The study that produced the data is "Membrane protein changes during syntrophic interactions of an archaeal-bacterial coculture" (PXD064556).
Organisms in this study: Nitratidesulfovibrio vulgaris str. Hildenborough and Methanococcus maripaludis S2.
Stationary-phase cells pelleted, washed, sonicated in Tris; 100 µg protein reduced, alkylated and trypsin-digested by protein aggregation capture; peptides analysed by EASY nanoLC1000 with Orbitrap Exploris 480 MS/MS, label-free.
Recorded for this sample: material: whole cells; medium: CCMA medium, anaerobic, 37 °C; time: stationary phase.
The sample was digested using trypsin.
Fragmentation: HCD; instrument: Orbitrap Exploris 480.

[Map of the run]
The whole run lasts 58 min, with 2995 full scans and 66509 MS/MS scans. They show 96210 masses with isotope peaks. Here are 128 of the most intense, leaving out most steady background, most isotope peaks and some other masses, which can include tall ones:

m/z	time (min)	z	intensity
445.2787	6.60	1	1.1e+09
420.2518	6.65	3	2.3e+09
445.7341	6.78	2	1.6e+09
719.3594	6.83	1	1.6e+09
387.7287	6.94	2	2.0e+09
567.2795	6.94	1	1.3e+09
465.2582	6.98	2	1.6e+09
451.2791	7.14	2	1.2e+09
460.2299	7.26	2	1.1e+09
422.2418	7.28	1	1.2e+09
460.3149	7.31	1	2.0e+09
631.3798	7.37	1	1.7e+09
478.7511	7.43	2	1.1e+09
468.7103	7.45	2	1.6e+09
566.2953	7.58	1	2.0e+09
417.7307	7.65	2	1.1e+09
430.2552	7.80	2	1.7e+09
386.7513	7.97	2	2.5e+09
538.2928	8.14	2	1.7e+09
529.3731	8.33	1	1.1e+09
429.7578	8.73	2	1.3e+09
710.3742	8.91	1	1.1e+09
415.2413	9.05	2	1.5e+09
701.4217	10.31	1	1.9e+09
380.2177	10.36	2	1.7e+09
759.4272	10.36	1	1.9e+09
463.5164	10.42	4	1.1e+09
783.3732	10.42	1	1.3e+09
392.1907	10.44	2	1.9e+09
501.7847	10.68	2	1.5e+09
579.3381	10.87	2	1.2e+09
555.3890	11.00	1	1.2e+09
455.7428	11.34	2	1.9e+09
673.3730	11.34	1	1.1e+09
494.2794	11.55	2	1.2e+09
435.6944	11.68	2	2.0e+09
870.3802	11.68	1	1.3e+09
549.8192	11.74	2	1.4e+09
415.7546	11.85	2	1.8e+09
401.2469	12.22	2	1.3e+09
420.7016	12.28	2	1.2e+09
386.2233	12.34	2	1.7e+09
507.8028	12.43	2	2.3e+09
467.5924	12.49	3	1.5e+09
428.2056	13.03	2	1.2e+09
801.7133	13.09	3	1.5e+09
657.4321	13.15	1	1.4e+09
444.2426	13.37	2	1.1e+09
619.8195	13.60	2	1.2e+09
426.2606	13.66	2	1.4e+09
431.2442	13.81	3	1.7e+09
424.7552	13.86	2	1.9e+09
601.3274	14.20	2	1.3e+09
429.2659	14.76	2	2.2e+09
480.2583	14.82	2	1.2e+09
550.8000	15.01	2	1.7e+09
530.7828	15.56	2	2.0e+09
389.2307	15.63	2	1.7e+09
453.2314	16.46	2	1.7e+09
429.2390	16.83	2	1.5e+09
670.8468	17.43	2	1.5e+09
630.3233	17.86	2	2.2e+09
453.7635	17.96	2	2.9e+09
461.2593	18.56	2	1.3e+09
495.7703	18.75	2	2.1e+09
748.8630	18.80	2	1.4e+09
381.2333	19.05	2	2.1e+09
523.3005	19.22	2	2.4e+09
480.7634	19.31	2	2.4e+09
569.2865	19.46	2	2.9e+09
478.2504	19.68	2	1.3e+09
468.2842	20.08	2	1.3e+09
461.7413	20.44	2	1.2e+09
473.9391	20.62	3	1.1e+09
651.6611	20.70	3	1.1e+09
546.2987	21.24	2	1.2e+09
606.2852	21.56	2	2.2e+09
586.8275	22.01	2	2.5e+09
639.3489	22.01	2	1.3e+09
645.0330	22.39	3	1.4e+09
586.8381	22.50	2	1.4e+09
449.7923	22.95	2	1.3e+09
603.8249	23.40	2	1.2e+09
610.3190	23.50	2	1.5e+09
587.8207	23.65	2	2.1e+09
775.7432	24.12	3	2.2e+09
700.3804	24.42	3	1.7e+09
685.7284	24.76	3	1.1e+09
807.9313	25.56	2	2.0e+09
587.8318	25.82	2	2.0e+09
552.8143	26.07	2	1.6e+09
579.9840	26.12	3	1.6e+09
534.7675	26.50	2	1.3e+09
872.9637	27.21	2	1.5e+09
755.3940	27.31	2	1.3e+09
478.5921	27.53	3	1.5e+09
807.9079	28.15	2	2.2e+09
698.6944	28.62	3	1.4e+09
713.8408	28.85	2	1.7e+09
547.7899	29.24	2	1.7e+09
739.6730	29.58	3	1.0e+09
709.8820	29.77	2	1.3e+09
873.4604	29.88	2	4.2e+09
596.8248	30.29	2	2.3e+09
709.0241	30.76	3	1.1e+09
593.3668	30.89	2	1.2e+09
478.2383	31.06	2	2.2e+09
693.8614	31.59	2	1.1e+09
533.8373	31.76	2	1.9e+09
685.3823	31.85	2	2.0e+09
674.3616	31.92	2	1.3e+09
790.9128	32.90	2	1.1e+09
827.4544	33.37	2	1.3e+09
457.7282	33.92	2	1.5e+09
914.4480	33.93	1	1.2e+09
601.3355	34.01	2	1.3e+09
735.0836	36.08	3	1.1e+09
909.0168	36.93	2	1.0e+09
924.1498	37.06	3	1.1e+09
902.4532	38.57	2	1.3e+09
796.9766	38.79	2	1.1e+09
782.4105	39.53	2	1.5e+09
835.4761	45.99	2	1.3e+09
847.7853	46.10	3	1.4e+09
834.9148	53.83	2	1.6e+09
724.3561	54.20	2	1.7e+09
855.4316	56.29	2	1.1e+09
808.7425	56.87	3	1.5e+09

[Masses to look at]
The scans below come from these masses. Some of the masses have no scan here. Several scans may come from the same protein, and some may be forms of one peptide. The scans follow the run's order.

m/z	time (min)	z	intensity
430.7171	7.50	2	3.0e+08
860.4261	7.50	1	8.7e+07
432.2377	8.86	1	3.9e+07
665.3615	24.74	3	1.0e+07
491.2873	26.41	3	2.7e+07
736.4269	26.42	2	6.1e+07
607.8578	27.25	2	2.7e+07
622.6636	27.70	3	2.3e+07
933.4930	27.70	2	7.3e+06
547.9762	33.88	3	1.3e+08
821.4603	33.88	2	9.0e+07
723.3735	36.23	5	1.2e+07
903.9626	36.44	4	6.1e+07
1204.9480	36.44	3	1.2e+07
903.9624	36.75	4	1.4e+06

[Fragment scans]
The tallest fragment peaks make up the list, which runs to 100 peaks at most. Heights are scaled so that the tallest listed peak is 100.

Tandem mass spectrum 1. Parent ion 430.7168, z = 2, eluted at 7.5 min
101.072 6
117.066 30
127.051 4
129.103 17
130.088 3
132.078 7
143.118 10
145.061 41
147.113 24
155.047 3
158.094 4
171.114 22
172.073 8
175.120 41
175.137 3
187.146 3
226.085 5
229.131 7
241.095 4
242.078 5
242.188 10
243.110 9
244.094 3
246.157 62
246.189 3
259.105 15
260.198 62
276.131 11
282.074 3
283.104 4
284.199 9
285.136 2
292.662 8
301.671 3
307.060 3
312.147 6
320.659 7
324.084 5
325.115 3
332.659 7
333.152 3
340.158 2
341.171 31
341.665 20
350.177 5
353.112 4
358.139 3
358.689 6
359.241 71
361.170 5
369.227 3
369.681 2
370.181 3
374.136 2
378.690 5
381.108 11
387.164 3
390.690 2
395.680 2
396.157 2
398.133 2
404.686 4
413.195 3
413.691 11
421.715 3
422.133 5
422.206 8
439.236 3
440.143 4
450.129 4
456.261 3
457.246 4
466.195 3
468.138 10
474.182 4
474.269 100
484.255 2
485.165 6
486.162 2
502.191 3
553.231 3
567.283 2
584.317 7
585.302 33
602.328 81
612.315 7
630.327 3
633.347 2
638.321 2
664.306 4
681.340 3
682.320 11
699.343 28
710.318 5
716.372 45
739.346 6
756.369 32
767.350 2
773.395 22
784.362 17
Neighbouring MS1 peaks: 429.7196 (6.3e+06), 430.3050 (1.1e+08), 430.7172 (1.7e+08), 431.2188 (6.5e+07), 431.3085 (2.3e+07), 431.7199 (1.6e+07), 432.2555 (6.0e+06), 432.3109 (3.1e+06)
First choice: SGNQDLAR (confidence 99%)
Peak assignments: y1 at 175.120 | y2 at 246.157 | y3 at 359.241 | y4 at 474.269 | y5 at 602.328 | y5++ at 301.671 | y6 at 716.372 | y6++ at 358.689 | y7 at 773.395 | b2 at 145.061 | b3 at 259.105 | b4 at 387.164 | b5 at 502.191 | y1-NH3 at 158.094 | y2-NH3 at 229.131 | y4-H2O at 456.261 | y4-NH3 at 457.246 | y5-H2O at 584.317 | y5-NH3 at 585.302 | y5-H2O++ at 292.662 | y6-NH3 at 699.343 | y6-NH3++ at 350.177 | y7-NH3 at 756.369 | y7-NH3++ at 378.690 | b2-H2O at 127.051 | b3-H2O at 241.095 | b3-NH3 at 242.078 | b5-NH3 at 485.165 | a2 at 117.066 | precursor-H2O++ at 421.715 | precursor-NH3++ at 422.206 | internal GN at 172.073 | internal NQ at 243.110 | internal QD at 244.094 | internal NQD at 358.139 | imm Q at 101.072

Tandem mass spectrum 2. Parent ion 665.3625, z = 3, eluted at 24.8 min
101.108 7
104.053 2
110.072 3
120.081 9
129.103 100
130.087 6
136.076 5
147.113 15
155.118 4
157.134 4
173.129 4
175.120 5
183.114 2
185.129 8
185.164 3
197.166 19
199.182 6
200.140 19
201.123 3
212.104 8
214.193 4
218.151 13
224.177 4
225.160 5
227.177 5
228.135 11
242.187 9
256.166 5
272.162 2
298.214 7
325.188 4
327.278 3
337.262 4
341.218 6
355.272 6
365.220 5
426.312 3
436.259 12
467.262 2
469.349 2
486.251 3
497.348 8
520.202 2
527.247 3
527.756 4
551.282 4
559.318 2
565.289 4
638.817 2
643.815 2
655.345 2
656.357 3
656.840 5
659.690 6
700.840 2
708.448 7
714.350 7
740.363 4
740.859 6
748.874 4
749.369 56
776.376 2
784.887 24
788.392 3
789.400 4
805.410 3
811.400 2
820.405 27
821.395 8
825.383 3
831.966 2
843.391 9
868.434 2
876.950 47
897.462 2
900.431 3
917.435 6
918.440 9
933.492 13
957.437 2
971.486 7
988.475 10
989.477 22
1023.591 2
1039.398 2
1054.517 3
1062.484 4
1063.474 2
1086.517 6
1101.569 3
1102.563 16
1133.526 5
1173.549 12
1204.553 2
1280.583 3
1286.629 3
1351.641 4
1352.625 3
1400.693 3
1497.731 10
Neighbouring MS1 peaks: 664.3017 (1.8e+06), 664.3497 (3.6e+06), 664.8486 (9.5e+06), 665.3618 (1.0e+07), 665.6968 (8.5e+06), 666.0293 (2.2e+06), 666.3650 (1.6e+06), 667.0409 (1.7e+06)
First choice: KIIAAPNLSDKEYDAFAK (confidence 99%)
Peak assignments: y1 at 147.113 | y2 at 218.151 | y3 at 365.220 | y3++ at 183.114 | y4 at 436.259 | y5 at 551.282 | y6 at 714.350 | y7 at 843.391 | y8 at 971.486 | y8++ at 486.251 | y9 at 1086.517 | y10 at 1173.549 | y11 at 1286.629 | y11++ at 643.815 | y12++ at 700.840 | y13 at 1497.731 | y13++ at 749.369 | y14++ at 784.887 | y15++ at 820.405 | y16++ at 876.950 | y17++ at 933.492 | b2 at 242.187 | b3 at 355.272 | b4 at 426.312 | b5 at 497.348 | b7 at 708.448 | b10 at 1023.591 | y1-H2O at 129.103 | y1-NH3 at 130.087 | y2-H2O at 200.140 | y2-NH3 at 201.123 | y7-H2O at 825.383 | y13-H2O++ at 740.363 | y13-NH3++ at 740.859 | y14-NH3++ at 776.376 | y15-H2O++ at 811.400 | y16-NH3++ at 868.434 | b2-H2O at 224.177 | b2-NH3 at 225.160 | b3-H2O at 337.262 | a1 at 101.108 | a2 at 214.193 | a3 at 327.278 | a5 at 469.349 | precursor-NH3+++ at 659.690 | internal IA-CO at 157.134 | internal IA at 185.129 | internal II-CO at 199.182 | internal PN at 212.104 | internal II at 227.177 | internal IAA at 256.166 | internal IIA at 298.214 | internal PNL at 325.188 | internal PNLSD at 527.247 | imm F at 120.081 | imm Y at 136.076
Likely co-fragmented peptide: NLLAENDLAAER (2+), giving y1 at 175.120 | b2 at 228.135 | b3 at 341.218 | b6 at 655.345 | y7 at 788.392 | y8 at 917.435 | y9 at 988.475

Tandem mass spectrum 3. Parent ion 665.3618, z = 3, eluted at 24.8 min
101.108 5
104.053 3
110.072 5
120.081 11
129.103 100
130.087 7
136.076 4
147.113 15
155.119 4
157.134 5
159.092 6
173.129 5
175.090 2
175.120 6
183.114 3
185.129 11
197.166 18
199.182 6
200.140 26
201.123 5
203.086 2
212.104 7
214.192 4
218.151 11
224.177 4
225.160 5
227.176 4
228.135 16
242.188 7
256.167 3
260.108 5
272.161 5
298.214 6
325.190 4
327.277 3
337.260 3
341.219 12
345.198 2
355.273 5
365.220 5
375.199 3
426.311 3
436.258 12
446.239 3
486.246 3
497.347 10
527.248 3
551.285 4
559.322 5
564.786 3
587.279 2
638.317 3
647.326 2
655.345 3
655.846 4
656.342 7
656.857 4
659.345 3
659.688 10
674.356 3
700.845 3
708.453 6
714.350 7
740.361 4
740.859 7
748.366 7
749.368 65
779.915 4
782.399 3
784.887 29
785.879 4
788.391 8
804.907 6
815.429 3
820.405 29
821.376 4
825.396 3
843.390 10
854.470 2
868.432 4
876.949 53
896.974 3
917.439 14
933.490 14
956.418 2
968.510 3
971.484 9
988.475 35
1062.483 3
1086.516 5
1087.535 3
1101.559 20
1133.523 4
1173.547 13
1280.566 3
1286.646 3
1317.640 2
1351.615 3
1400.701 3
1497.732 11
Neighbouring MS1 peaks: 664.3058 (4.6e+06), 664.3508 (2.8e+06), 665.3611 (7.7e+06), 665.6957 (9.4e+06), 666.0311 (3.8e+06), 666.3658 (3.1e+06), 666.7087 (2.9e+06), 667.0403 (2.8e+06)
The same precursor as scan 2 and at about the same time. Recurring here: that scan's y10, y12++, y13, y13++, y14++, y15++, y16++ and y17++.
First choice: KIIAAPNLSDKEYDAFAK (confidence 99%)
Peak assignments: y1 at 147.113 | y2 at 218.151 | y3 at 365.220 | y3++ at 183.114 | y4 at 436.258 | y5 at 551.285 | y6 at 714.350 | y7 at 843.390 | y8 at 971.484 | y8++ at 486.246 | y9 at 1086.516 | y10 at 1173.547 | y10++ at 587.279 | y12++ at 700.845 | y13 at 1497.732 | y13++ at 749.368 | y14++ at 784.887 | y15++ at 820.405 | y16++ at 876.949 | y17++ at 933.490 | b2 at 242.188 | b3 at 355.273 | b4 at 426.311 | b5 at 497.347 | b14++ at 779.915 | b15++ at 815.429 | y1-H2O at 129.103 | y1-NH3 at 130.087 | y2-H2O at 200.140 | y2-NH3 at 201.123 | y13-H2O++ at 740.361 | y13-NH3++ at 740.859 | y16-NH3++ at 868.432 | b2-H2O at 224.177 | b2-NH3 at 225.160 | b3-H2O at 337.260 | a1 at 101.108 | a2 at 214.192 | a3 at 327.277 | precursor-NH3+++ at 659.688 | internal IA-CO at 157.134 | internal IA at 185.129 | internal II-CO at 199.182 | internal PN at 212.104 | internal II at 227.176 | internal IAA at 256.167 | internal IIA at 298.214 | internal PNL at 325.190 | internal PNLSD at 527.248 | imm F at 120.081 | imm Y at 136.076
Likely co-fragmented peptide: NLLAENDLAAER (2+), giving y1 at 175.120 | b2 at 228.135 | b3 at 341.219 | y3 at 375.199 | y4 at 446.239 | y5 at 559.322 | b6 at 655.345 | y7 at 788.391 | y8 at 917.439 | y9 at 988.475 | y10 at 1101.559

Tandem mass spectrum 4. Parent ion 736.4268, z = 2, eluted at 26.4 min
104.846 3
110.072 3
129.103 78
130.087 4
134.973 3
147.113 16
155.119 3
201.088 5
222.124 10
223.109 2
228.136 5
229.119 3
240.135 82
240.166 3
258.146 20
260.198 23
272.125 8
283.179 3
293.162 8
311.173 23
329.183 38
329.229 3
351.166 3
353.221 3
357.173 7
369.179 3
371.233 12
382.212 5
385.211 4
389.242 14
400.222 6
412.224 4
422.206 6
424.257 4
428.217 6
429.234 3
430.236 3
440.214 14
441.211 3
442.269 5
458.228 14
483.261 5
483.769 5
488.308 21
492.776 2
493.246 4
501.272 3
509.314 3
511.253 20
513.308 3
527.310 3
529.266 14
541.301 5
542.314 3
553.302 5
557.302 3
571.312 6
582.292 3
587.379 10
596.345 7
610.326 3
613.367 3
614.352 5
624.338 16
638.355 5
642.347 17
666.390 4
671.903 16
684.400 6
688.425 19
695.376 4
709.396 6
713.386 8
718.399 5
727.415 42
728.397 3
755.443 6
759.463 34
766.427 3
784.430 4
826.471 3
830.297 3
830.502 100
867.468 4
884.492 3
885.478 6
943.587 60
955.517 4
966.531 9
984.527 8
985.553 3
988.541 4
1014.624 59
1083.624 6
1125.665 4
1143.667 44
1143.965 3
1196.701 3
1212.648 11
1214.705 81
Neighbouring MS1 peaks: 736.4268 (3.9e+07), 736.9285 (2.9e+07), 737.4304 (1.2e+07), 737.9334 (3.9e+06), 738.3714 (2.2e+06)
First choice: EKAEAIAATVVELK (confidence 99%)
Peak assignments: y1 at 147.113 | y2 at 260.198 | y3 at 389.242 | y4 at 488.308 | y5 at 587.379 | y6 at 688.425 | y7 at 759.463 | y8 at 830.502 | y9 at 943.587 | y10 at 1014.624 | y11 at 1143.667 | y12 at 1214.705 | y13++ at 671.903 | b2 at 258.146 | b3 at 329.183 | b4 at 458.228 | b5 at 529.266 | b6 at 642.347 | b7 at 713.386 | b8 at 784.430 | b9 at 885.478 | b10++ at 492.776 | b11++ at 542.314 | b12 at 1212.648 | y1-H2O at 129.103 | y1-NH3 at 130.087 | y3-H2O at 371.233 | y11-H2O at 1125.665 | y12-H2O at 1196.701 | b2-H2O at 240.135 | b3-H2O at 311.173 | b4-H2O at 440.214 | b5-H2O at 511.253 | b6-H2O at 624.338 | b7-H2O at 695.376 | b9-H2O at 867.468 | b10-H2O at 966.531 | b10-H2O++ at 483.769 | a5 at 501.272 | a6 at 614.352 | precursor-H2O++ at 727.415 | internal AE at 201.088 | internal VE at 229.119 | internal AEA at 272.125 | internal AEAI at 385.211 | internal KAEA at 400.222 | internal TVVE at 429.234

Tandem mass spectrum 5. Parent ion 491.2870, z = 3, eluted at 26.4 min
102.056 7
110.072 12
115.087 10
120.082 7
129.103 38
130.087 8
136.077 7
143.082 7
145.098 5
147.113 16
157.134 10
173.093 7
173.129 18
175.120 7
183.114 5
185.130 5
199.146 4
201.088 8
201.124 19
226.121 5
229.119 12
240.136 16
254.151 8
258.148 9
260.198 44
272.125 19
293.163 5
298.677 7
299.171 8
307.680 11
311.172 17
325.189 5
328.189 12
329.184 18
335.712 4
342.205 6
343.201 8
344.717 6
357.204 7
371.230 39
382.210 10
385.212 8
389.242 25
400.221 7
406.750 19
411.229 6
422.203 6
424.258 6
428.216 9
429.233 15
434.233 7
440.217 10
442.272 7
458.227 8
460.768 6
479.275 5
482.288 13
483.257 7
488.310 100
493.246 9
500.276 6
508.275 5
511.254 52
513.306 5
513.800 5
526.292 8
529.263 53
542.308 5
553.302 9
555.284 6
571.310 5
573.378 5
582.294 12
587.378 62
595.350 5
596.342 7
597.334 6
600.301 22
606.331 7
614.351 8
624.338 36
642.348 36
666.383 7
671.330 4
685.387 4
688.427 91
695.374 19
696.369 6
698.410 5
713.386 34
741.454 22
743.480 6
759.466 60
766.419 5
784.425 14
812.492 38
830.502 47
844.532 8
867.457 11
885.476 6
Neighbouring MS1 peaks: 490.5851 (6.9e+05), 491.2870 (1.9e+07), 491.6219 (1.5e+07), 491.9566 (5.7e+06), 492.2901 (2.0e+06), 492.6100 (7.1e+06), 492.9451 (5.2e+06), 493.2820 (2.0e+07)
The same neutral mass as scan 4, at another charge and at about the same time. Shared peaks include scan 4's y1, y2, y3, y4, y5, y6, y7 and y8.
First choice: EKAEAIAATVVELK (confidence 99%)
Peak assignments: y1 at 147.113 | y2 at 260.198 | y3 at 389.242 | y4 at 488.310 | y5 at 587.378 | y6 at 688.427 | y6++ at 344.717 | y7 at 759.466 | y8 at 830.502 | b2 at 258.148 | b3 at 329.184 | b4 at 458.227 | b5 at 529.263 | b6 at 642.348 | b7 at 713.386 | b8 at 784.425 | b9 at 885.476 | b11++ at 542.308 | y1-H2O at 129.103 | y1-NH3 at 130.087 | y3-H2O at 371.230 | y6-H2O++ at 335.712 | y7-H2O at 741.454 | y8-H2O at 812.492 | y8-H2O++ at 406.750 | b2-H2O at 240.136 | b3-H2O at 311.172 | b4-H2O at 440.217 | b5-H2O at 511.254 | b6-H2O at 624.338 | b7-H2O at 695.374 | b8-H2O at 766.419 | b9-H2O at 867.457 | b9-H2O++ at 434.233 | a1 at 102.056 | a6 at 614.351 | a7 at 685.387 | internal AA-CO at 115.087 | internal AA at 143.082 | internal AT-CO at 145.098 | internal AI-CO at 157.134 | internal AT at 173.093 | internal TV-CO at 173.129 | internal TV-H2O at 183.114 | internal AI at 185.130 | internal VV at 199.146 | internal AE at 201.088 | internal TV at 201.124 | internal VE at 229.119 | internal AEA at 272.125 | internal VVE at 328.189 | internal VEL at 342.205 | internal AATV at 343.201 | internal AEAI at 385.212 | internal KAEA at 400.221 | internal TVVE at 429.233

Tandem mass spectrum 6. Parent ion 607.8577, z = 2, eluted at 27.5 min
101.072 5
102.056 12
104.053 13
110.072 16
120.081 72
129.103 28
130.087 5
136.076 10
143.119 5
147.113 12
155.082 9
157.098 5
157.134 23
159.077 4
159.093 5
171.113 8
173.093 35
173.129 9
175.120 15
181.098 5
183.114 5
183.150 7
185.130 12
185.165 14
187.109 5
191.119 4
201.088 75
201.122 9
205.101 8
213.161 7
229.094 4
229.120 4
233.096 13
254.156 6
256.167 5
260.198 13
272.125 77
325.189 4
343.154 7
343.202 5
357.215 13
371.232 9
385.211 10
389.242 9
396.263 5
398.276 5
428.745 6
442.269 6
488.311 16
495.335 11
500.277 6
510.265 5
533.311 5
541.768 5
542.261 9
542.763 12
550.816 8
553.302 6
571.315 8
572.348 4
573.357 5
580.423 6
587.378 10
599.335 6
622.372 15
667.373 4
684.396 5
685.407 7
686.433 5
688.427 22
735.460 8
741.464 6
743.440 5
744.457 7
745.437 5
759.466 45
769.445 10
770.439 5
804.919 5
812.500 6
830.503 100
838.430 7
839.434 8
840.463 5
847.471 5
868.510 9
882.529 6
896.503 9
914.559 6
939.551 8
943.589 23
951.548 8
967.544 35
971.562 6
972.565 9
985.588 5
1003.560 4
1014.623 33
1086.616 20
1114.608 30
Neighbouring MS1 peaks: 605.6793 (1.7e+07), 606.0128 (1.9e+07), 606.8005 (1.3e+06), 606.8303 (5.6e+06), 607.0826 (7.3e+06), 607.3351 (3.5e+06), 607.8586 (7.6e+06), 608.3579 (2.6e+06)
Against scan 4, this peptide measures about 257.14 Da lighter. Shared peaks include scan 4's y3, y4, y5, y6, y7, y8, y9 and y10. Moved by the same mass: that scan's b4 to 201.088 (b2 here), b5 to 272.125 (b3 here), b6 to 385.211 (b4 here).
First choice: AEAIAATVVELK (confidence 99%)
Peak assignments: y1 at 147.113 | y2 at 260.198 | y3 at 389.242 | y4 at 488.311 | y5 at 587.378 | y6 at 688.427 | y7 at 759.466 | y8 at 830.503 | y9 at 943.589 | y10 at 1014.623 | b2 at 201.088 | b3 at 272.125 | b4 at 385.211 | y1-H2O at 129.103 | y1-NH3 at 130.087 | y3-H2O at 371.232 | a2 at 173.093 | a4 at 357.215 | internal AI-CO at 157.134 | internal TV-CO at 173.129 | internal TV-H2O at 183.114 | internal AI at 185.130 | internal TV at 201.122 | internal VE at 229.120 | internal AIA at 256.167 | internal AATV at 343.202 | imm E at 102.056

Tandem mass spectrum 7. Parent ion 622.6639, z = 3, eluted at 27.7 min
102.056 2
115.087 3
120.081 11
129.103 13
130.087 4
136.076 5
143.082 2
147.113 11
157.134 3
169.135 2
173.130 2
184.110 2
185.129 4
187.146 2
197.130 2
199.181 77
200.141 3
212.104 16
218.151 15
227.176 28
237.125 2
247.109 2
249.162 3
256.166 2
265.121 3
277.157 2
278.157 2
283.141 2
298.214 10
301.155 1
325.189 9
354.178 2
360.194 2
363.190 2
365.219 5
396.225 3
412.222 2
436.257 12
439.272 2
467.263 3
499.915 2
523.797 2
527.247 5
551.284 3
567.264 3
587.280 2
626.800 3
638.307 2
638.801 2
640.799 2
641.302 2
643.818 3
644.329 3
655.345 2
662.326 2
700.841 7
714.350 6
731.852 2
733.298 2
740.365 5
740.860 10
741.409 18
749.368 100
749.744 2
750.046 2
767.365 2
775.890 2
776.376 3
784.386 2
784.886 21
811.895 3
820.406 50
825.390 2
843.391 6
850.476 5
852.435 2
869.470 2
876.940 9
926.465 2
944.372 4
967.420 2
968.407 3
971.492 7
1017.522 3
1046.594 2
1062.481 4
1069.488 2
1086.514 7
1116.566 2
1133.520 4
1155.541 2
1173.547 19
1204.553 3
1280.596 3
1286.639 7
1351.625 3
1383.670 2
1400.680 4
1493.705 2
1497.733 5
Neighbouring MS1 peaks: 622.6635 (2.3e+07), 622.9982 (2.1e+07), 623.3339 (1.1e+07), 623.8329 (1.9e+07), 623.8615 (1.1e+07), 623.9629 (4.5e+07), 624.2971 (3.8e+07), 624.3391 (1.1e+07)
Relative to scan 3, the neutral mass is about 128.09 Da lighter. Recurring here: scan 3's y10, y10++, y12++, y13, y13++, y14++, y15++ and y16++. Shifted by that mass: scan 3's b3 to 227.176 (b2 here), b4 to 298.214 (b3 here).
First choice: IIAAPNLSDKEYDAFAK (confidence 99%)
Peak assignments: y1 at 147.113 | y2 at 218.151 | y3 at 365.219 | y4 at 436.257 | y5 at 551.284 | y6 at 714.350 | y7 at 843.391 | y8 at 971.492 | y9 at 1086.514 | y10 at 1173.547 | y10++ at 587.280 | y11 at 1286.639 | y11++ at 643.818 | y12 at 1400.680 | y12++ at 700.841 | y13 at 1497.733 | y13++ at 749.368 | y14++ at 784.886 | y15++ at 820.406 | y16++ at 876.940 | b2 at 227.176 | b3 at 298.214 | y1-H2O at 129.103 | y1-NH3 at 130.087 | y2-H2O at 200.141 | y9-NH3 at 1069.488 | y10-H2O at 1155.541 | y13-H2O++ at 740.365 | y13-NH3++ at 740.860 | y14-NH3++ at 776.376 | y15-NH3++ at 811.895 | a2 at 199.181 | internal AA-CO at 115.087 | internal AA at 143.082 | internal IA-CO at 157.134 | internal PN-CO at 184.110 | internal IA at 185.129 | internal PN at 212.104 | internal IAA at 256.166 | internal APN at 283.141 | internal PNL at 325.189 | internal AAPN at 354.178 | internal APNL at 396.225 | internal PNLS at 412.222 | internal PNLSD at 527.247 | internal PNLSDK at 655.345 | imm E at 102.056 | imm F at 120.081 | imm Y at 136.076

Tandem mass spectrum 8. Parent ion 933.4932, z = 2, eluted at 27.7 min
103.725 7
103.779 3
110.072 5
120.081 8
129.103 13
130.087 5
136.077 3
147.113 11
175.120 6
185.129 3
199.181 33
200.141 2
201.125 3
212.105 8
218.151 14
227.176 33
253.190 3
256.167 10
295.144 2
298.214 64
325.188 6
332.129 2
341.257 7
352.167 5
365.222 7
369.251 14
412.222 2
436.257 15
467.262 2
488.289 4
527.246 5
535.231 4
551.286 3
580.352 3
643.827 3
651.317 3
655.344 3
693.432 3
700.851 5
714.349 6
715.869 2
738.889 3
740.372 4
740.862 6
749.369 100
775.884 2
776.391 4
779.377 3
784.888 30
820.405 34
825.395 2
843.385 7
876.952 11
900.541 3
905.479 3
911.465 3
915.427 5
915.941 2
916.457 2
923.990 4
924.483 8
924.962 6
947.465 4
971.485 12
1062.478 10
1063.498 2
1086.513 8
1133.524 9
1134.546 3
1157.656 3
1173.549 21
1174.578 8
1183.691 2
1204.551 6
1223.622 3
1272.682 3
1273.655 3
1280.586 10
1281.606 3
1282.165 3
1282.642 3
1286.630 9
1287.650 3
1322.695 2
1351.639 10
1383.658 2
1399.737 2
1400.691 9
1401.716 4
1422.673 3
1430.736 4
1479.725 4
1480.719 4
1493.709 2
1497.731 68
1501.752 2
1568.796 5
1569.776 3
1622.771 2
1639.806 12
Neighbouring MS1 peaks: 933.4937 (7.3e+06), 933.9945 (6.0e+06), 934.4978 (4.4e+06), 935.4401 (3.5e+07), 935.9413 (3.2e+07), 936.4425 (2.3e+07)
The same neutral mass as scan 7, at another charge and at about the same time. Shared peaks include that scan's y11, y11++, y12, y13, y13++, y14++, y15++ and y16++.
First choice: IIAAPNLSDKEYDAFAK (confidence 99%)
Peak assignments: y1 at 147.113 | y2 at 218.151 | y3 at 365.222 | y4 at 436.257 | y5 at 551.286 | y6 at 714.349 | y7 at 843.385 | y8 at 971.485 | y9 at 1086.513 | y10 at 1173.549 | y11 at 1286.630 | y11++ at 643.827 | y12 at 1400.691 | y13 at 1497.731 | y13++ at 749.369 | y14++ at 784.888 | y15 at 1639.806 | y15++ at 820.405 | y16++ at 876.952 | b2 at 227.176 | b3 at 298.214 | b4 at 369.251 | b6 at 580.352 | b7 at 693.432 | b13 at 1430.736 | b13++ at 715.869 | b14 at 1501.752 | y1-H2O at 129.103 | y1-NH3 at 130.087 | y2-H2O at 200.141 | y2-NH3 at 201.125 | y12-NH3 at 1383.658 | y13-H2O at 1479.725 | y13-NH3 at 1480.719 | y13-H2O++ at 740.372 | y13-NH3++ at 740.862 | y14-H2O++ at 775.884 | y15-NH3 at 1622.771 | a2 at 199.181 | a4 at 341.257 | precursor-H2O++ at 924.483 | internal IA at 185.129 | internal PN at 212.105 | internal IAA at 256.167 | internal PNL at 325.188 | internal PNLS at 412.222 | internal PNLSD at 527.246 | internal PNLSDK at 655.344 | imm F at 120.081 | imm Y at 136.077 | y14-H2O++ isotope at 776.391

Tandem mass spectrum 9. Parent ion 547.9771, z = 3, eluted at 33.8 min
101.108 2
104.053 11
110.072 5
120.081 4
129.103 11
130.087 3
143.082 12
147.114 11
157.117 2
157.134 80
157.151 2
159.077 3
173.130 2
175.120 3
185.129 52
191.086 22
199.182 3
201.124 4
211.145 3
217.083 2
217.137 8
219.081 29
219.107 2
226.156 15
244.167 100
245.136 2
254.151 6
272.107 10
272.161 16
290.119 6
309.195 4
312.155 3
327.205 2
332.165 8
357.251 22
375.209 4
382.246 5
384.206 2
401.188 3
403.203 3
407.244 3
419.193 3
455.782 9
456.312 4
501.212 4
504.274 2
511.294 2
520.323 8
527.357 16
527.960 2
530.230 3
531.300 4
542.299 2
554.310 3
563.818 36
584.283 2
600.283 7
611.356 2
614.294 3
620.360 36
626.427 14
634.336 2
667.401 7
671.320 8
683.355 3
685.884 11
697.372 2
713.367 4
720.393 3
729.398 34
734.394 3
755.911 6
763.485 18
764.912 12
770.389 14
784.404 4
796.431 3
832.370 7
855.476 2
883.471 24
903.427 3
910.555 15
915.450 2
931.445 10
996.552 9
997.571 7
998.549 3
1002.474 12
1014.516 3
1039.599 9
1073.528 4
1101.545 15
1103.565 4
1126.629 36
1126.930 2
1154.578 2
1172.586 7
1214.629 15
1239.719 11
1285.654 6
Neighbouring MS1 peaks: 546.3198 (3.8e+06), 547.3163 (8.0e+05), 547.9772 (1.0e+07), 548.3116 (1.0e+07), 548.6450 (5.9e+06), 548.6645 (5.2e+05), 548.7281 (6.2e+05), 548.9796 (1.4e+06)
First choice: LASMISEFHVAVLPK (confidence 99%)
Peak assignments: y1 at 147.114 | y2 at 244.167 | y3 at 357.251 | y5 at 527.357 | y6 at 626.427 | y7 at 763.485 | y7++ at 382.246 | y8 at 910.555 | y8++ at 455.782 | y9 at 1039.599 | y10 at 1126.629 | y10++ at 563.818 | y11 at 1239.719 | y11++ at 620.360 | y12++ at 685.884 | y13++ at 729.398 | y14++ at 764.912 | b2 at 185.129 | b3 at 272.161 | b4 at 403.203 | b12 at 1285.654 | y1-H2O at 129.103 | y1-NH3 at 130.087 | y2-H2O at 226.156 | y9-H2O++ at 511.294 | y11-H2O++ at 611.356 | y13-H2O++ at 720.393 | y14-H2O++ at 755.911 | b3-H2O at 254.151 | b12-H2O++ at 634.336 | a2 at 157.134 | a4 at 375.209 | precursor-NH3+++ at 542.299 | internal AS at 159.077 | internal IS-CO at 173.130 | internal SM-CO at 191.086 | internal IS at 201.124 | internal LP at 211.145 | internal SE at 217.083 | internal SM at 219.081 | internal ASM-H2O at 272.107 | internal ASM at 290.119 | internal SMI at 332.165 | internal FHV at 384.206 | internal HVAV at 407.244 | internal SEFH at 501.212 | imm K at 101.108 | imm M at 104.053 | imm H at 110.072 | imm F at 120.081

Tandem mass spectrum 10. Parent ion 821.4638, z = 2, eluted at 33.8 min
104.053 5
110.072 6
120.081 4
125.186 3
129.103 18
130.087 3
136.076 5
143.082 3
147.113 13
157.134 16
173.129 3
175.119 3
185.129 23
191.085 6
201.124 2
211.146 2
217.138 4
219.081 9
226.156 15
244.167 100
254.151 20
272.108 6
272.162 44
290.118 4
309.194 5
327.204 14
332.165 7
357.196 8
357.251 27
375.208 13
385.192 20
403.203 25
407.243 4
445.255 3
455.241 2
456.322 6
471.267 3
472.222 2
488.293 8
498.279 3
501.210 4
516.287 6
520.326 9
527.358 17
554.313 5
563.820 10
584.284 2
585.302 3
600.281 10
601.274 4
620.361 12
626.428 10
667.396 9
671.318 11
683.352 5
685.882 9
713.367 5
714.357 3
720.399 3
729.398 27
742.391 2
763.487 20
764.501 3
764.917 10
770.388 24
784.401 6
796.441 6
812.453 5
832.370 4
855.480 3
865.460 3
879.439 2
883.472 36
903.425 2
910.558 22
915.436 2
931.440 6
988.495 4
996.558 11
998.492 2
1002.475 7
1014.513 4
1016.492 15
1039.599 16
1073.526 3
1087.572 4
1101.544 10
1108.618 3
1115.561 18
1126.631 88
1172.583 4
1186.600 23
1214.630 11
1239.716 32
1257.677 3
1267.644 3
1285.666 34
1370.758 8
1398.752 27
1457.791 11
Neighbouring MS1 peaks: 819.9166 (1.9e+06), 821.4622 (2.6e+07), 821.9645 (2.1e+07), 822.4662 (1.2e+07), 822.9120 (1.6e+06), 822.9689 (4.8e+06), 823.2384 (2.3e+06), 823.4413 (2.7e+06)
Same neutral mass as scan 9, in a different charge state and at about the same time. The peaks in common include that scan's y9, y10, y10++, y11, y11++, y12++, y13++ and y14++.
First choice: LASMISEFHVAVLPK (confidence 99%)
Peak assignments: y1 at 147.113 | y2 at 244.167 | y3 at 357.251 | y4 at 456.322 | y5 at 527.358 | y6 at 626.428 | y7 at 763.487 | y8 at 910.558 | y9 at 1039.599 | y10 at 1126.631 | y10++ at 563.820 | y11 at 1239.716 | y11++ at 620.361 | y12 at 1370.758 | y12++ at 685.882 | y13 at 1457.791 | y13++ at 729.398 | y14++ at 764.917 | b2 at 185.129 | b3 at 272.162 | b4 at 403.203 | b5 at 516.287 | b8 at 879.439 | b9 at 1016.492 | b10 at 1115.561 | b11 at 1186.600 | b12 at 1285.666 | b13 at 1398.752 | y1-H2O at 129.103 | y1-NH3 at 130.087 | y2-H2O at 226.156 | y10-H2O at 1108.618 | y13-H2O++ at 720.399 | b3-H2O at 254.151 | b4-H2O at 385.192 | b5-H2O at 498.279 | b7-H2O at 714.357 | a2 at 157.134 | a4 at 375.208 | a5 at 488.293 | a9 at 988.495 | a10 at 1087.572 | a12 at 1257.677 | precursor-H2O++ at 812.453 | internal IS-CO at 173.129 | internal SM-CO at 191.085 | internal IS at 201.124 | internal LP at 211.146 | internal SM at 219.081 | internal ASM-H2O at 272.108 | internal ASM at 290.118 | internal SMI at 332.165 | internal HVAV at 407.243 | internal FHVA at 455.241 | internal SEFH at 501.210 | imm M at 104.053 | imm H at 110.072 | imm F at 120.081

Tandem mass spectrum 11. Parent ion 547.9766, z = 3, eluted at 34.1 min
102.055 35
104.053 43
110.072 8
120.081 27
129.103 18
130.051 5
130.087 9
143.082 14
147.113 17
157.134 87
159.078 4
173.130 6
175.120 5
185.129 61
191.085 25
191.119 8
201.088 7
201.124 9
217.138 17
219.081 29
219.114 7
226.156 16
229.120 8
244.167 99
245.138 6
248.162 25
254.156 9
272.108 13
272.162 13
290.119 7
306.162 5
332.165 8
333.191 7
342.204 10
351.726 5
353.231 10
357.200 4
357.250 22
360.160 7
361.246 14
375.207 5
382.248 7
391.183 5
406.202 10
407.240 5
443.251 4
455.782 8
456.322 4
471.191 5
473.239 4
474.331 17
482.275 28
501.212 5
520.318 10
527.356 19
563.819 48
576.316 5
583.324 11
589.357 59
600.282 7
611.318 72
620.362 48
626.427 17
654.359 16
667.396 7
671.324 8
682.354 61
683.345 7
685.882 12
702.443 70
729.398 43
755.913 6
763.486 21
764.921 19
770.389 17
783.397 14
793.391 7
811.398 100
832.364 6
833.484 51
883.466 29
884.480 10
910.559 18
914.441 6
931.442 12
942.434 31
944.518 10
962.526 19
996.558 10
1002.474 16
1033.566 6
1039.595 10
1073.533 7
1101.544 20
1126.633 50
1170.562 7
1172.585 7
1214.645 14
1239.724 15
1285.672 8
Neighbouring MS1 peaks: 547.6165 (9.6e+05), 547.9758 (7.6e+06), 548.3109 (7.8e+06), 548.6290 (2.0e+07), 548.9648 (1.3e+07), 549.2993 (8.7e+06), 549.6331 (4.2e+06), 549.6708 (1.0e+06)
Same precursor as scan 9 and at about the same time. Shared peaks include scan 9's y9, y10, y10++, y11, y11++, y12++, y13++ and y14++.
First choice: LASMISEFHVAVLPK (confidence 99%)
Peak assignments: y1 at 147.113 | y2 at 244.167 | y3 at 357.250 | y4 at 456.322 | y5 at 527.356 | y6 at 626.427 | y7 at 763.486 | y7++ at 382.248 | y8 at 910.559 | y8++ at 455.782 | y9 at 1039.595 | y10 at 1126.633 | y10++ at 563.819 | y11 at 1239.724 | y11++ at 620.362 | y12++ at 685.882 | y13++ at 729.398 | y14++ at 764.921 | b2 at 185.129 | b3 at 272.162 | b12 at 1285.672 | y1-H2O at 129.103 | y1-NH3 at 130.087 | y2-H2O at 226.156 | y14-H2O++ at 755.913 | a2 at 157.134 | internal ASM-H2O at 272.108 | internal ASM at 290.119 | internal SMI at 332.165 | internal HVAV at 407.240 | internal SEFH at 501.212 | imm E at 102.055 | imm M at 104.053 | imm H at 110.072 | imm F at 120.081
Likely co-fragmented peptide: RPVEEAEMLDLLTK (3+), giving y2 at 248.162 | b3 at 353.231 | y3 at 361.246 | y4 at 474.331 | b4 at 482.275 | y5 at 589.357 | b5 at 611.318 | b6 at 682.354 | y6 at 702.443 | b7 at 811.398 | y7 at 833.484 | b8 at 942.434 | y8 at 962.526 | y9 at 1033.566

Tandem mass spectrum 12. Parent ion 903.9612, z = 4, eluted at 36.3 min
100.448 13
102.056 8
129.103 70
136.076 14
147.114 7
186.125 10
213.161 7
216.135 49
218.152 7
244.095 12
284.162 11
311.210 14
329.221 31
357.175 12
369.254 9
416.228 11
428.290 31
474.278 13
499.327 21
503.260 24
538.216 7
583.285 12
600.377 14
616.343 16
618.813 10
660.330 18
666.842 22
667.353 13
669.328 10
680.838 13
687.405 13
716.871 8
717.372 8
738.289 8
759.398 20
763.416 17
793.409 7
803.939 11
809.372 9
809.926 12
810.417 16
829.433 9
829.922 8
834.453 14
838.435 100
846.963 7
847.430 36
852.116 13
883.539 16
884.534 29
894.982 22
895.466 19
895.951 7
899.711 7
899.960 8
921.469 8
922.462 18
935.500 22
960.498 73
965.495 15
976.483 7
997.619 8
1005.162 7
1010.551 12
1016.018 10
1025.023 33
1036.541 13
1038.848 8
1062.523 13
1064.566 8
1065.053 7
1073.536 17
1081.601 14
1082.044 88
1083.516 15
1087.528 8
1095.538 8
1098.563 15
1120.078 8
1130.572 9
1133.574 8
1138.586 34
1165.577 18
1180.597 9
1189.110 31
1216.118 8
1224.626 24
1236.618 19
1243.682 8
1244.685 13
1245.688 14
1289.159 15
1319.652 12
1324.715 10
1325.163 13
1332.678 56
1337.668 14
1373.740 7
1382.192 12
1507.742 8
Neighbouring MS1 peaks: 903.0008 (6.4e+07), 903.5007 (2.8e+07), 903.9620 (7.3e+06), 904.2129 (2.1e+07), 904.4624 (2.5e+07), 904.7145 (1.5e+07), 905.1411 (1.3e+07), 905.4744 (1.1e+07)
First choice: SKIVATSYDAEATLNELMGTGKPHYTAFISGPSR (confidence 98%)
Peak assignments: y4 at 416.228 | y5 at 503.260 | y6 at 616.343 | y7 at 763.416 | y8 at 834.453 | y9 at 935.500 | y10 at 1098.563 | y12 at 1332.678 | y12++ at 666.842 | y14++ at 759.398 | y15++ at 809.926 | y16++ at 838.435 | y18++ at 960.498 | y19++ at 1025.023 | y20++ at 1082.044 | y21++ at 1138.586 | y22++ at 1189.110 | y23++ at 1224.626 | y24++ at 1289.159 | y26++ at 1382.192 | y28+++ at 1005.162 | y29+++ at 1038.848 | y30+++ at 1062.523 | y31+++ at 1095.538 | b2 at 216.135 | b3 at 329.221 | b4 at 428.290 | b5 at 499.327 | b6 at 600.377 | b7 at 687.405 | b9 at 965.495 | b10 at 1036.541 | b11 at 1165.577 | b12 at 1236.618 | b12++ at 618.813 | b13 at 1337.668 | b16++ at 847.430 | b23+++ at 793.409 | y16-H2O++ at 829.433 | y16-NH3++ at 829.922 | y19-H2O++ at 1016.018 | y20-NH3++ at 1073.536 | y23-NH3++ at 1216.118 | b3-H2O at 311.210 | b13-H2O at 1319.652 | b13-H2O++ at 660.330 | b14-H2O++ at 716.871 | b14-NH3++ at 717.372 | b23-H2O++ at 1180.597 | precursor-NH3++++ at 899.711 | internal GK at 186.125 | internal IV at 213.161 | internal NE at 244.095 | imm E at 102.056 | imm Y at 136.076 | precursor-NH3++++ isotope at 899.960

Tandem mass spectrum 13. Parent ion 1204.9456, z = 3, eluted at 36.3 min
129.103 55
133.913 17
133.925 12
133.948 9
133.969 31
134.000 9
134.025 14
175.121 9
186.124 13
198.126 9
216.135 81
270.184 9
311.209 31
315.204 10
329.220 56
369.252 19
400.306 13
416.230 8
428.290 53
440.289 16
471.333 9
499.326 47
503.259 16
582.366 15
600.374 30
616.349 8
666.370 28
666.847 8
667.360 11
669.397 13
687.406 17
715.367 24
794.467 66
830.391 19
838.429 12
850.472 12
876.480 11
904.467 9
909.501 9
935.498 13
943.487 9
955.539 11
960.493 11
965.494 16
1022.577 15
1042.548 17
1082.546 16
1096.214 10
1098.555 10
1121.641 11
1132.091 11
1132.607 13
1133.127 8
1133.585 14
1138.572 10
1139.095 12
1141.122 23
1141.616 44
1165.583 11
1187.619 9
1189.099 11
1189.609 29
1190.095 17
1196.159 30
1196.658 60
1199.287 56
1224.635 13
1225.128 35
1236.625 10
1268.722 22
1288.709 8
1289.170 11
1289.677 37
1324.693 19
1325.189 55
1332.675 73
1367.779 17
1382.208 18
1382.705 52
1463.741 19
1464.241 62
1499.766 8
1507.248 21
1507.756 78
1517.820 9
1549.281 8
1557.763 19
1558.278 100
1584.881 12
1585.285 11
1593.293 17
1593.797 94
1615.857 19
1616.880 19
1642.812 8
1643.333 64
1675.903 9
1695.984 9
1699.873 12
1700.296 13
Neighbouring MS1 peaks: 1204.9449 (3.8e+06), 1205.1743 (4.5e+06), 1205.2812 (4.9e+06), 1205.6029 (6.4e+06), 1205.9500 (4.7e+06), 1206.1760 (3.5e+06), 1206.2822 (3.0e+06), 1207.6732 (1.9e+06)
Same neutral mass as scan 12, in a different charge state and at about the same time. The peaks in common include scan 12's y12++, y16++, y18++, y21++, y22++, y23++, y24++ and y26++.
First choice: SKIVATSYDAEATLNELMGTGKPHYTAFISGPSR (confidence 99%)
Peak assignments: y1 at 175.121 | y4 at 416.230 | y5 at 503.259 | y6 at 616.349 | y9 at 935.498 | y10 at 1098.555 | y12 at 1332.675 | y12++ at 666.847 | y14 at 1517.820 | y16++ at 838.429 | y18++ at 960.493 | y21++ at 1138.572 | y22++ at 1189.099 | y23++ at 1224.635 | y24++ at 1289.170 | y25++ at 1324.693 | y26++ at 1382.208 | y27++ at 1463.741 | y28++ at 1507.248 | y29++ at 1557.763 | y30++ at 1593.293 | y31++ at 1642.812 | b2 at 216.135 | b3 at 329.220 | b4 at 428.290 | b5 at 499.326 | b6 at 600.374 | b7 at 687.406 | b8 at 850.472 | b9 at 965.494 | b11 at 1165.583 | b12 at 1236.625 | b23++ at 1189.609 | y14-H2O at 1499.766 | b2-H2O at 198.126 | b3-H2O at 311.209 | b6-H2O at 582.366 | b7-H2O at 669.397 | b22-H2O++ at 1132.091 | a5 at 471.333 | precursor-NH3+++ at 1199.287 | y23++ isotope at 1225.128 | y25++ isotope at 1325.189 | y26++ isotope at 1382.705 | y27++ isotope at 1464.241

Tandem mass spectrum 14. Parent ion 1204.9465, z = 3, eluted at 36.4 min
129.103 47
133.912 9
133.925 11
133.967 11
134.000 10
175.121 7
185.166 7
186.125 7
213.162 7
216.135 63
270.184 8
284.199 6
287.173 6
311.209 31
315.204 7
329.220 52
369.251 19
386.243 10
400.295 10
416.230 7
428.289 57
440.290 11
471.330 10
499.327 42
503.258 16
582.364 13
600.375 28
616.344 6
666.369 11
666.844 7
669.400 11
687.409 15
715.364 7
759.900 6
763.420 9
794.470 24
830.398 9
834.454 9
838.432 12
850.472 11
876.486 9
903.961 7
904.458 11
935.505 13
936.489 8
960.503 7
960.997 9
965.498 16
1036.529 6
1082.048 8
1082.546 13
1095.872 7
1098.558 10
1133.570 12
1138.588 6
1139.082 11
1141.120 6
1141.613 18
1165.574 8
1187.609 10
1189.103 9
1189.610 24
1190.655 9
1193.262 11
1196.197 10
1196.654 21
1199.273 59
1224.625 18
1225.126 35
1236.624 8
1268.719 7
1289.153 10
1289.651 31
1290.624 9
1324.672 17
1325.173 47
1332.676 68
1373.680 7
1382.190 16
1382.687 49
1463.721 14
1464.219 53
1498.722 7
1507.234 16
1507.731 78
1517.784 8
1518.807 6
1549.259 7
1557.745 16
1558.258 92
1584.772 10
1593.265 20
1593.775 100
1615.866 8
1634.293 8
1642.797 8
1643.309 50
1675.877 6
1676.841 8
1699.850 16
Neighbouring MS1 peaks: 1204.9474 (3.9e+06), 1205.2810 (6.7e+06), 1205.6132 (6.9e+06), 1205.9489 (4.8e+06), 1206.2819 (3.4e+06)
The same neutral mass as scan 12, at another charge and at about the same time. Shared peaks include scan 12's y16++, y18++, y20++, y21++, y22++, y23++, y24++ and y26++.
First choice: SKIVATSYDAEATLNELMGTGKPHYTAFISGPSR (confidence 99%)
Peak assignments: y1 at 175.121 | y4 at 416.230 | y5 at 503.258 | y6 at 616.344 | y7 at 763.420 | y8 at 834.454 | y9 at 935.505 | y10 at 1098.558 | y12 at 1332.676 | y12++ at 666.844 | y14 at 1517.784 | y16 at 1675.877 | y16++ at 838.432 | y18++ at 960.503 | y20++ at 1082.048 | y21++ at 1138.588 | y22++ at 1189.103 | y23++ at 1224.625 | y24++ at 1289.153 | y25++ at 1324.672 | y26++ at 1382.190 | y27++ at 1463.721 | y28++ at 1507.234 | y29++ at 1557.745 | y30++ at 1593.265 | y31++ at 1642.797 | b2 at 216.135 | b3 at 329.220 | b4 at 428.289 | b5 at 499.327 | b6 at 600.375 | b7 at 687.409 | b8 at 850.472 | b9 at 965.498 | b10 at 1036.529 | b11 at 1165.574 | b12 at 1236.624 | b17++ at 903.961 | b23++ at 1189.610 | y26-NH3++ at 1373.680 | y28-NH3++ at 1498.722 | y29-NH3++ at 1549.259 | y30-NH3++ at 1584.772 | y31-NH3++ at 1634.293 | b3-H2O at 311.209 | b6-H2O at 582.364 | b7-H2O at 669.400 | b16-NH3 at 1676.841 | a4 at 400.295 | a5 at 471.330 | precursor-NH3+++ at 1199.273 | internal IV-CO at 185.166 | internal GK at 186.125 | internal IV at 213.162 | internal IVA at 284.199 | internal TGK at 287.173 | b17++ isotope at 904.458 | y18++ isotope at 960.997 | y20++ isotope at 1082.546 | y21++ isotope at 1139.082 | y23++ isotope at 1225.126 | y25++ isotope at 1325.173 | y26++ isotope at 1382.687

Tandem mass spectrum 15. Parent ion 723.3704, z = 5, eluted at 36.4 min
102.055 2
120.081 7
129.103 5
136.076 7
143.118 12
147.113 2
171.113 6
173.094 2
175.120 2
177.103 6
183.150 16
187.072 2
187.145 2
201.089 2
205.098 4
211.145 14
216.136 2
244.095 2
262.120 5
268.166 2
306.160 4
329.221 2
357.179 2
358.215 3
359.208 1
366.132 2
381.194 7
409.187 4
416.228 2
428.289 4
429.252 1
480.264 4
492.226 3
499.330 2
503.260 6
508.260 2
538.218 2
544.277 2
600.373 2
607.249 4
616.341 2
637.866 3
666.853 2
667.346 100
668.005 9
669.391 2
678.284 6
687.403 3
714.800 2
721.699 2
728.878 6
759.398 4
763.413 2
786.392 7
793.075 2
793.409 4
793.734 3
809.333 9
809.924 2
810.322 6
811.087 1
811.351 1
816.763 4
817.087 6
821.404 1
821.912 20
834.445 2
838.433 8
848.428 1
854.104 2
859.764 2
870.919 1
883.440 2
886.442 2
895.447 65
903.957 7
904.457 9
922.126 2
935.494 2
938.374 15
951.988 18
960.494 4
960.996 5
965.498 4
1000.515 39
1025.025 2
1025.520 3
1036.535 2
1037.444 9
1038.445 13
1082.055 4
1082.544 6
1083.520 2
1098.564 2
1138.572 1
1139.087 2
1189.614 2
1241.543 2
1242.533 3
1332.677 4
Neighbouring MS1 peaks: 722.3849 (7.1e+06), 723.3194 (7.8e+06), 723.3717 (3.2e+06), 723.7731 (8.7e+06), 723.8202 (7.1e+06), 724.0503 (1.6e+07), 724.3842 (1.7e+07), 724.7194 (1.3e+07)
Same neutral mass as scan 12, in a different charge state and at about the same time. The peaks in common include scan 12's y12, y14++, y15++, y16++, y18++, y19++, y20++ and y21++.
First choice: SKIVATSYDAEATLNELMGTGKPHYTAFISGPSR (confidence 99%)
Peak assignments: y1 at 175.120 | y3 at 359.208 | y4 at 416.228 | y5 at 503.260 | y6 at 616.341 | y7 at 763.413 | y8 at 834.445 | y9 at 935.494 | y10 at 1098.564 | y12 at 1332.677 | y14++ at 759.398 | y15++ at 809.924 | y16++ at 838.433 | y18++ at 960.494 | y19++ at 1025.025 | y20++ at 1082.055 | y20+++ at 721.699 | y21++ at 1138.572 | y22+++ at 793.075 | y23+++ at 816.763 | y24+++ at 859.764 | y25+++ at 883.440 | b2 at 216.136 | b3 at 329.221 | b4 at 428.289 | b5 at 499.330 | b6 at 600.373 | b7 at 687.403 | b9 at 965.498 | b10 at 1036.535 | b17++ at 903.957 | b23++ at 1189.614 | b23+++ at 793.409 | y18-NH3++ at 951.988 | b7-H2O at 669.391 | b17-NH3++ at 895.447 | internal LNE at 357.179 | internal SYD at 366.132 | imm E at 102.055 | imm F at 120.081 | imm Y at 136.076 | b17++ isotope at 904.457 | y18++ isotope at 960.996 | y19++ isotope at 1025.520
Likely co-fragmented peptide: GFGFVEMADADMR (2+), giving b2 at 205.098 | b3 at 262.120 | y2 at 306.160 | b4 at 409.187 | y4 at 492.226 | b5 at 508.260 | y7 at 809.333 | y8 at 938.374 | y9 at 1037.444 | y11 at 1241.543

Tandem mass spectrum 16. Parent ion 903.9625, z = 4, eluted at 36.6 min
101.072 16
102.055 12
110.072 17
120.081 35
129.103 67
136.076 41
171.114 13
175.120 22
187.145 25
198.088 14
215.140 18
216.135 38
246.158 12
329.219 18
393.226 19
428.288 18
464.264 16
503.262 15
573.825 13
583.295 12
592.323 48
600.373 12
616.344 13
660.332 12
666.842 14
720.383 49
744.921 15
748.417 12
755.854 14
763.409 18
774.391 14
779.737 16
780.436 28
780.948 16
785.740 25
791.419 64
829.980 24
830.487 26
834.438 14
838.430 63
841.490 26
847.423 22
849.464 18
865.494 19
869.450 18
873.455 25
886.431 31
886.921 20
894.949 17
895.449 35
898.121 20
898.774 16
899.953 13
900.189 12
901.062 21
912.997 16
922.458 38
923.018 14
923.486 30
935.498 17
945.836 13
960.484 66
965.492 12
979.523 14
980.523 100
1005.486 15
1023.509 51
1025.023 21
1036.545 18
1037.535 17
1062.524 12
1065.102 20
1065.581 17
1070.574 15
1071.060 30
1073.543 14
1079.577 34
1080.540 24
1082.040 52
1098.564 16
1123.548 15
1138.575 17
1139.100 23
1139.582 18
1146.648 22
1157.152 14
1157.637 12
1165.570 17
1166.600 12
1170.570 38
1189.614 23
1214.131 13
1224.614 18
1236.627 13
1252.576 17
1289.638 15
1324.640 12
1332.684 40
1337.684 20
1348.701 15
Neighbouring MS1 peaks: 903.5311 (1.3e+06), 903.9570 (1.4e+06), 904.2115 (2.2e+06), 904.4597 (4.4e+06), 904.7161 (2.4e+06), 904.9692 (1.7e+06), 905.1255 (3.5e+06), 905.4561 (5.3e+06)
Same neutral mass as scan 14, at another charge and at about the same time. Recurring here: that scan's y10, y12, y12++, y16++, y18++, y20++, y21++ and y23++.
First choice: SKIVATSYDAEATLNELMGTGKPHYTAFISGPSR (confidence 99%)
Peak assignments: y1 at 175.120 | y5 at 503.262 | y6 at 616.344 | y7 at 763.409 | y8 at 834.438 | y9 at 935.498 | y10 at 1098.564 | y12 at 1332.684 | y12++ at 666.842 | y16++ at 838.430 | y18++ at 960.484 | y19++ at 1025.023 | y20++ at 1082.040 | y21++ at 1138.575 | y23++ at 1224.614 | y25++ at 1324.640 | y30+++ at 1062.524 | b2 at 216.135 | b3 at 329.219 | b4 at 428.288 | b6 at 600.373 | b9 at 965.492 | b10 at 1036.545 | b11 at 1165.570 | b11++ at 583.295 | b12 at 1236.627 | b13 at 1337.684 | b16++ at 847.423 | b23++ at 1189.614 | b29+++ at 1037.535 | y10-H2O at 1080.540 | y20-NH3++ at 1073.543 | b13-H2O++ at 660.332 | b15-NH3++ at 774.391 | b17-H2O++ at 894.949 | b17-NH3++ at 895.449 | imm E at 102.055 | imm H at 110.072 | imm F at 120.081 | imm Y at 136.076

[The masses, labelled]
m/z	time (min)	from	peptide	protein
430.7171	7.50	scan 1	SGNQDLAR	LUD domain-containing protein (Q726S4)
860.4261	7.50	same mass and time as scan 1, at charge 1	SGNQDLAR	LUD domain-containing protein (Q726S4)
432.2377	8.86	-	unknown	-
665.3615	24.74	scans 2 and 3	KIIAAPNLSDKEYDAFAK	LUD domain-containing protein (Q726S4)
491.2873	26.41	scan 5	EKAEAIAATVVELK	LUD domain-containing protein (Q726S4)
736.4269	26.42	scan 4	EKAEAIAATVVELK	LUD domain-containing protein (Q726S4)
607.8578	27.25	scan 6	AEAIAATVVELK	LUD domain-containing protein (Q726S4)
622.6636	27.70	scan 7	IIAAPNLSDKEYDAFAK	LUD domain-containing protein (Q726S4)
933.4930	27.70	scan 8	IIAAPNLSDKEYDAFAK	LUD domain-containing protein (Q726S4)
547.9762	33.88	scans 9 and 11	LASMISEFHVAVLPK	LUD domain-containing protein (Q726S4)
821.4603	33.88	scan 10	LASMISEFHVAVLPK	LUD domain-containing protein (Q726S4)
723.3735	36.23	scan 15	SKIVATSYDAEATLNELMGTGKPHYTAFISGPSR	LUD domain-containing protein (Q726S4)
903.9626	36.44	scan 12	SKIVATSYDAEATLNELMGTGKPHYTAFISGPSR	LUD domain-containing protein (Q726S4)
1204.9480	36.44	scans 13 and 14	SKIVATSYDAEATLNELMGTGKPHYTAFISGPSR	LUD domain-containing protein (Q726S4)
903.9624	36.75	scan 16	SKIVATSYDAEATLNELMGTGKPHYTAFISGPSR	LUD domain-containing protein (Q726S4)

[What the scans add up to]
- Scans 1, 2, 3, 4, 5, 6, 7, 8, 9, 10, 11, 12, 13, 14, 15 and 16: 7 peptides of LUD domain-containing protein (DVU_3032, Q726S4, Nitratidesulfovibrio vulgaris). These scans cover residues 2-9, 13-26, 70-87 and 136-184 of its 209 residues.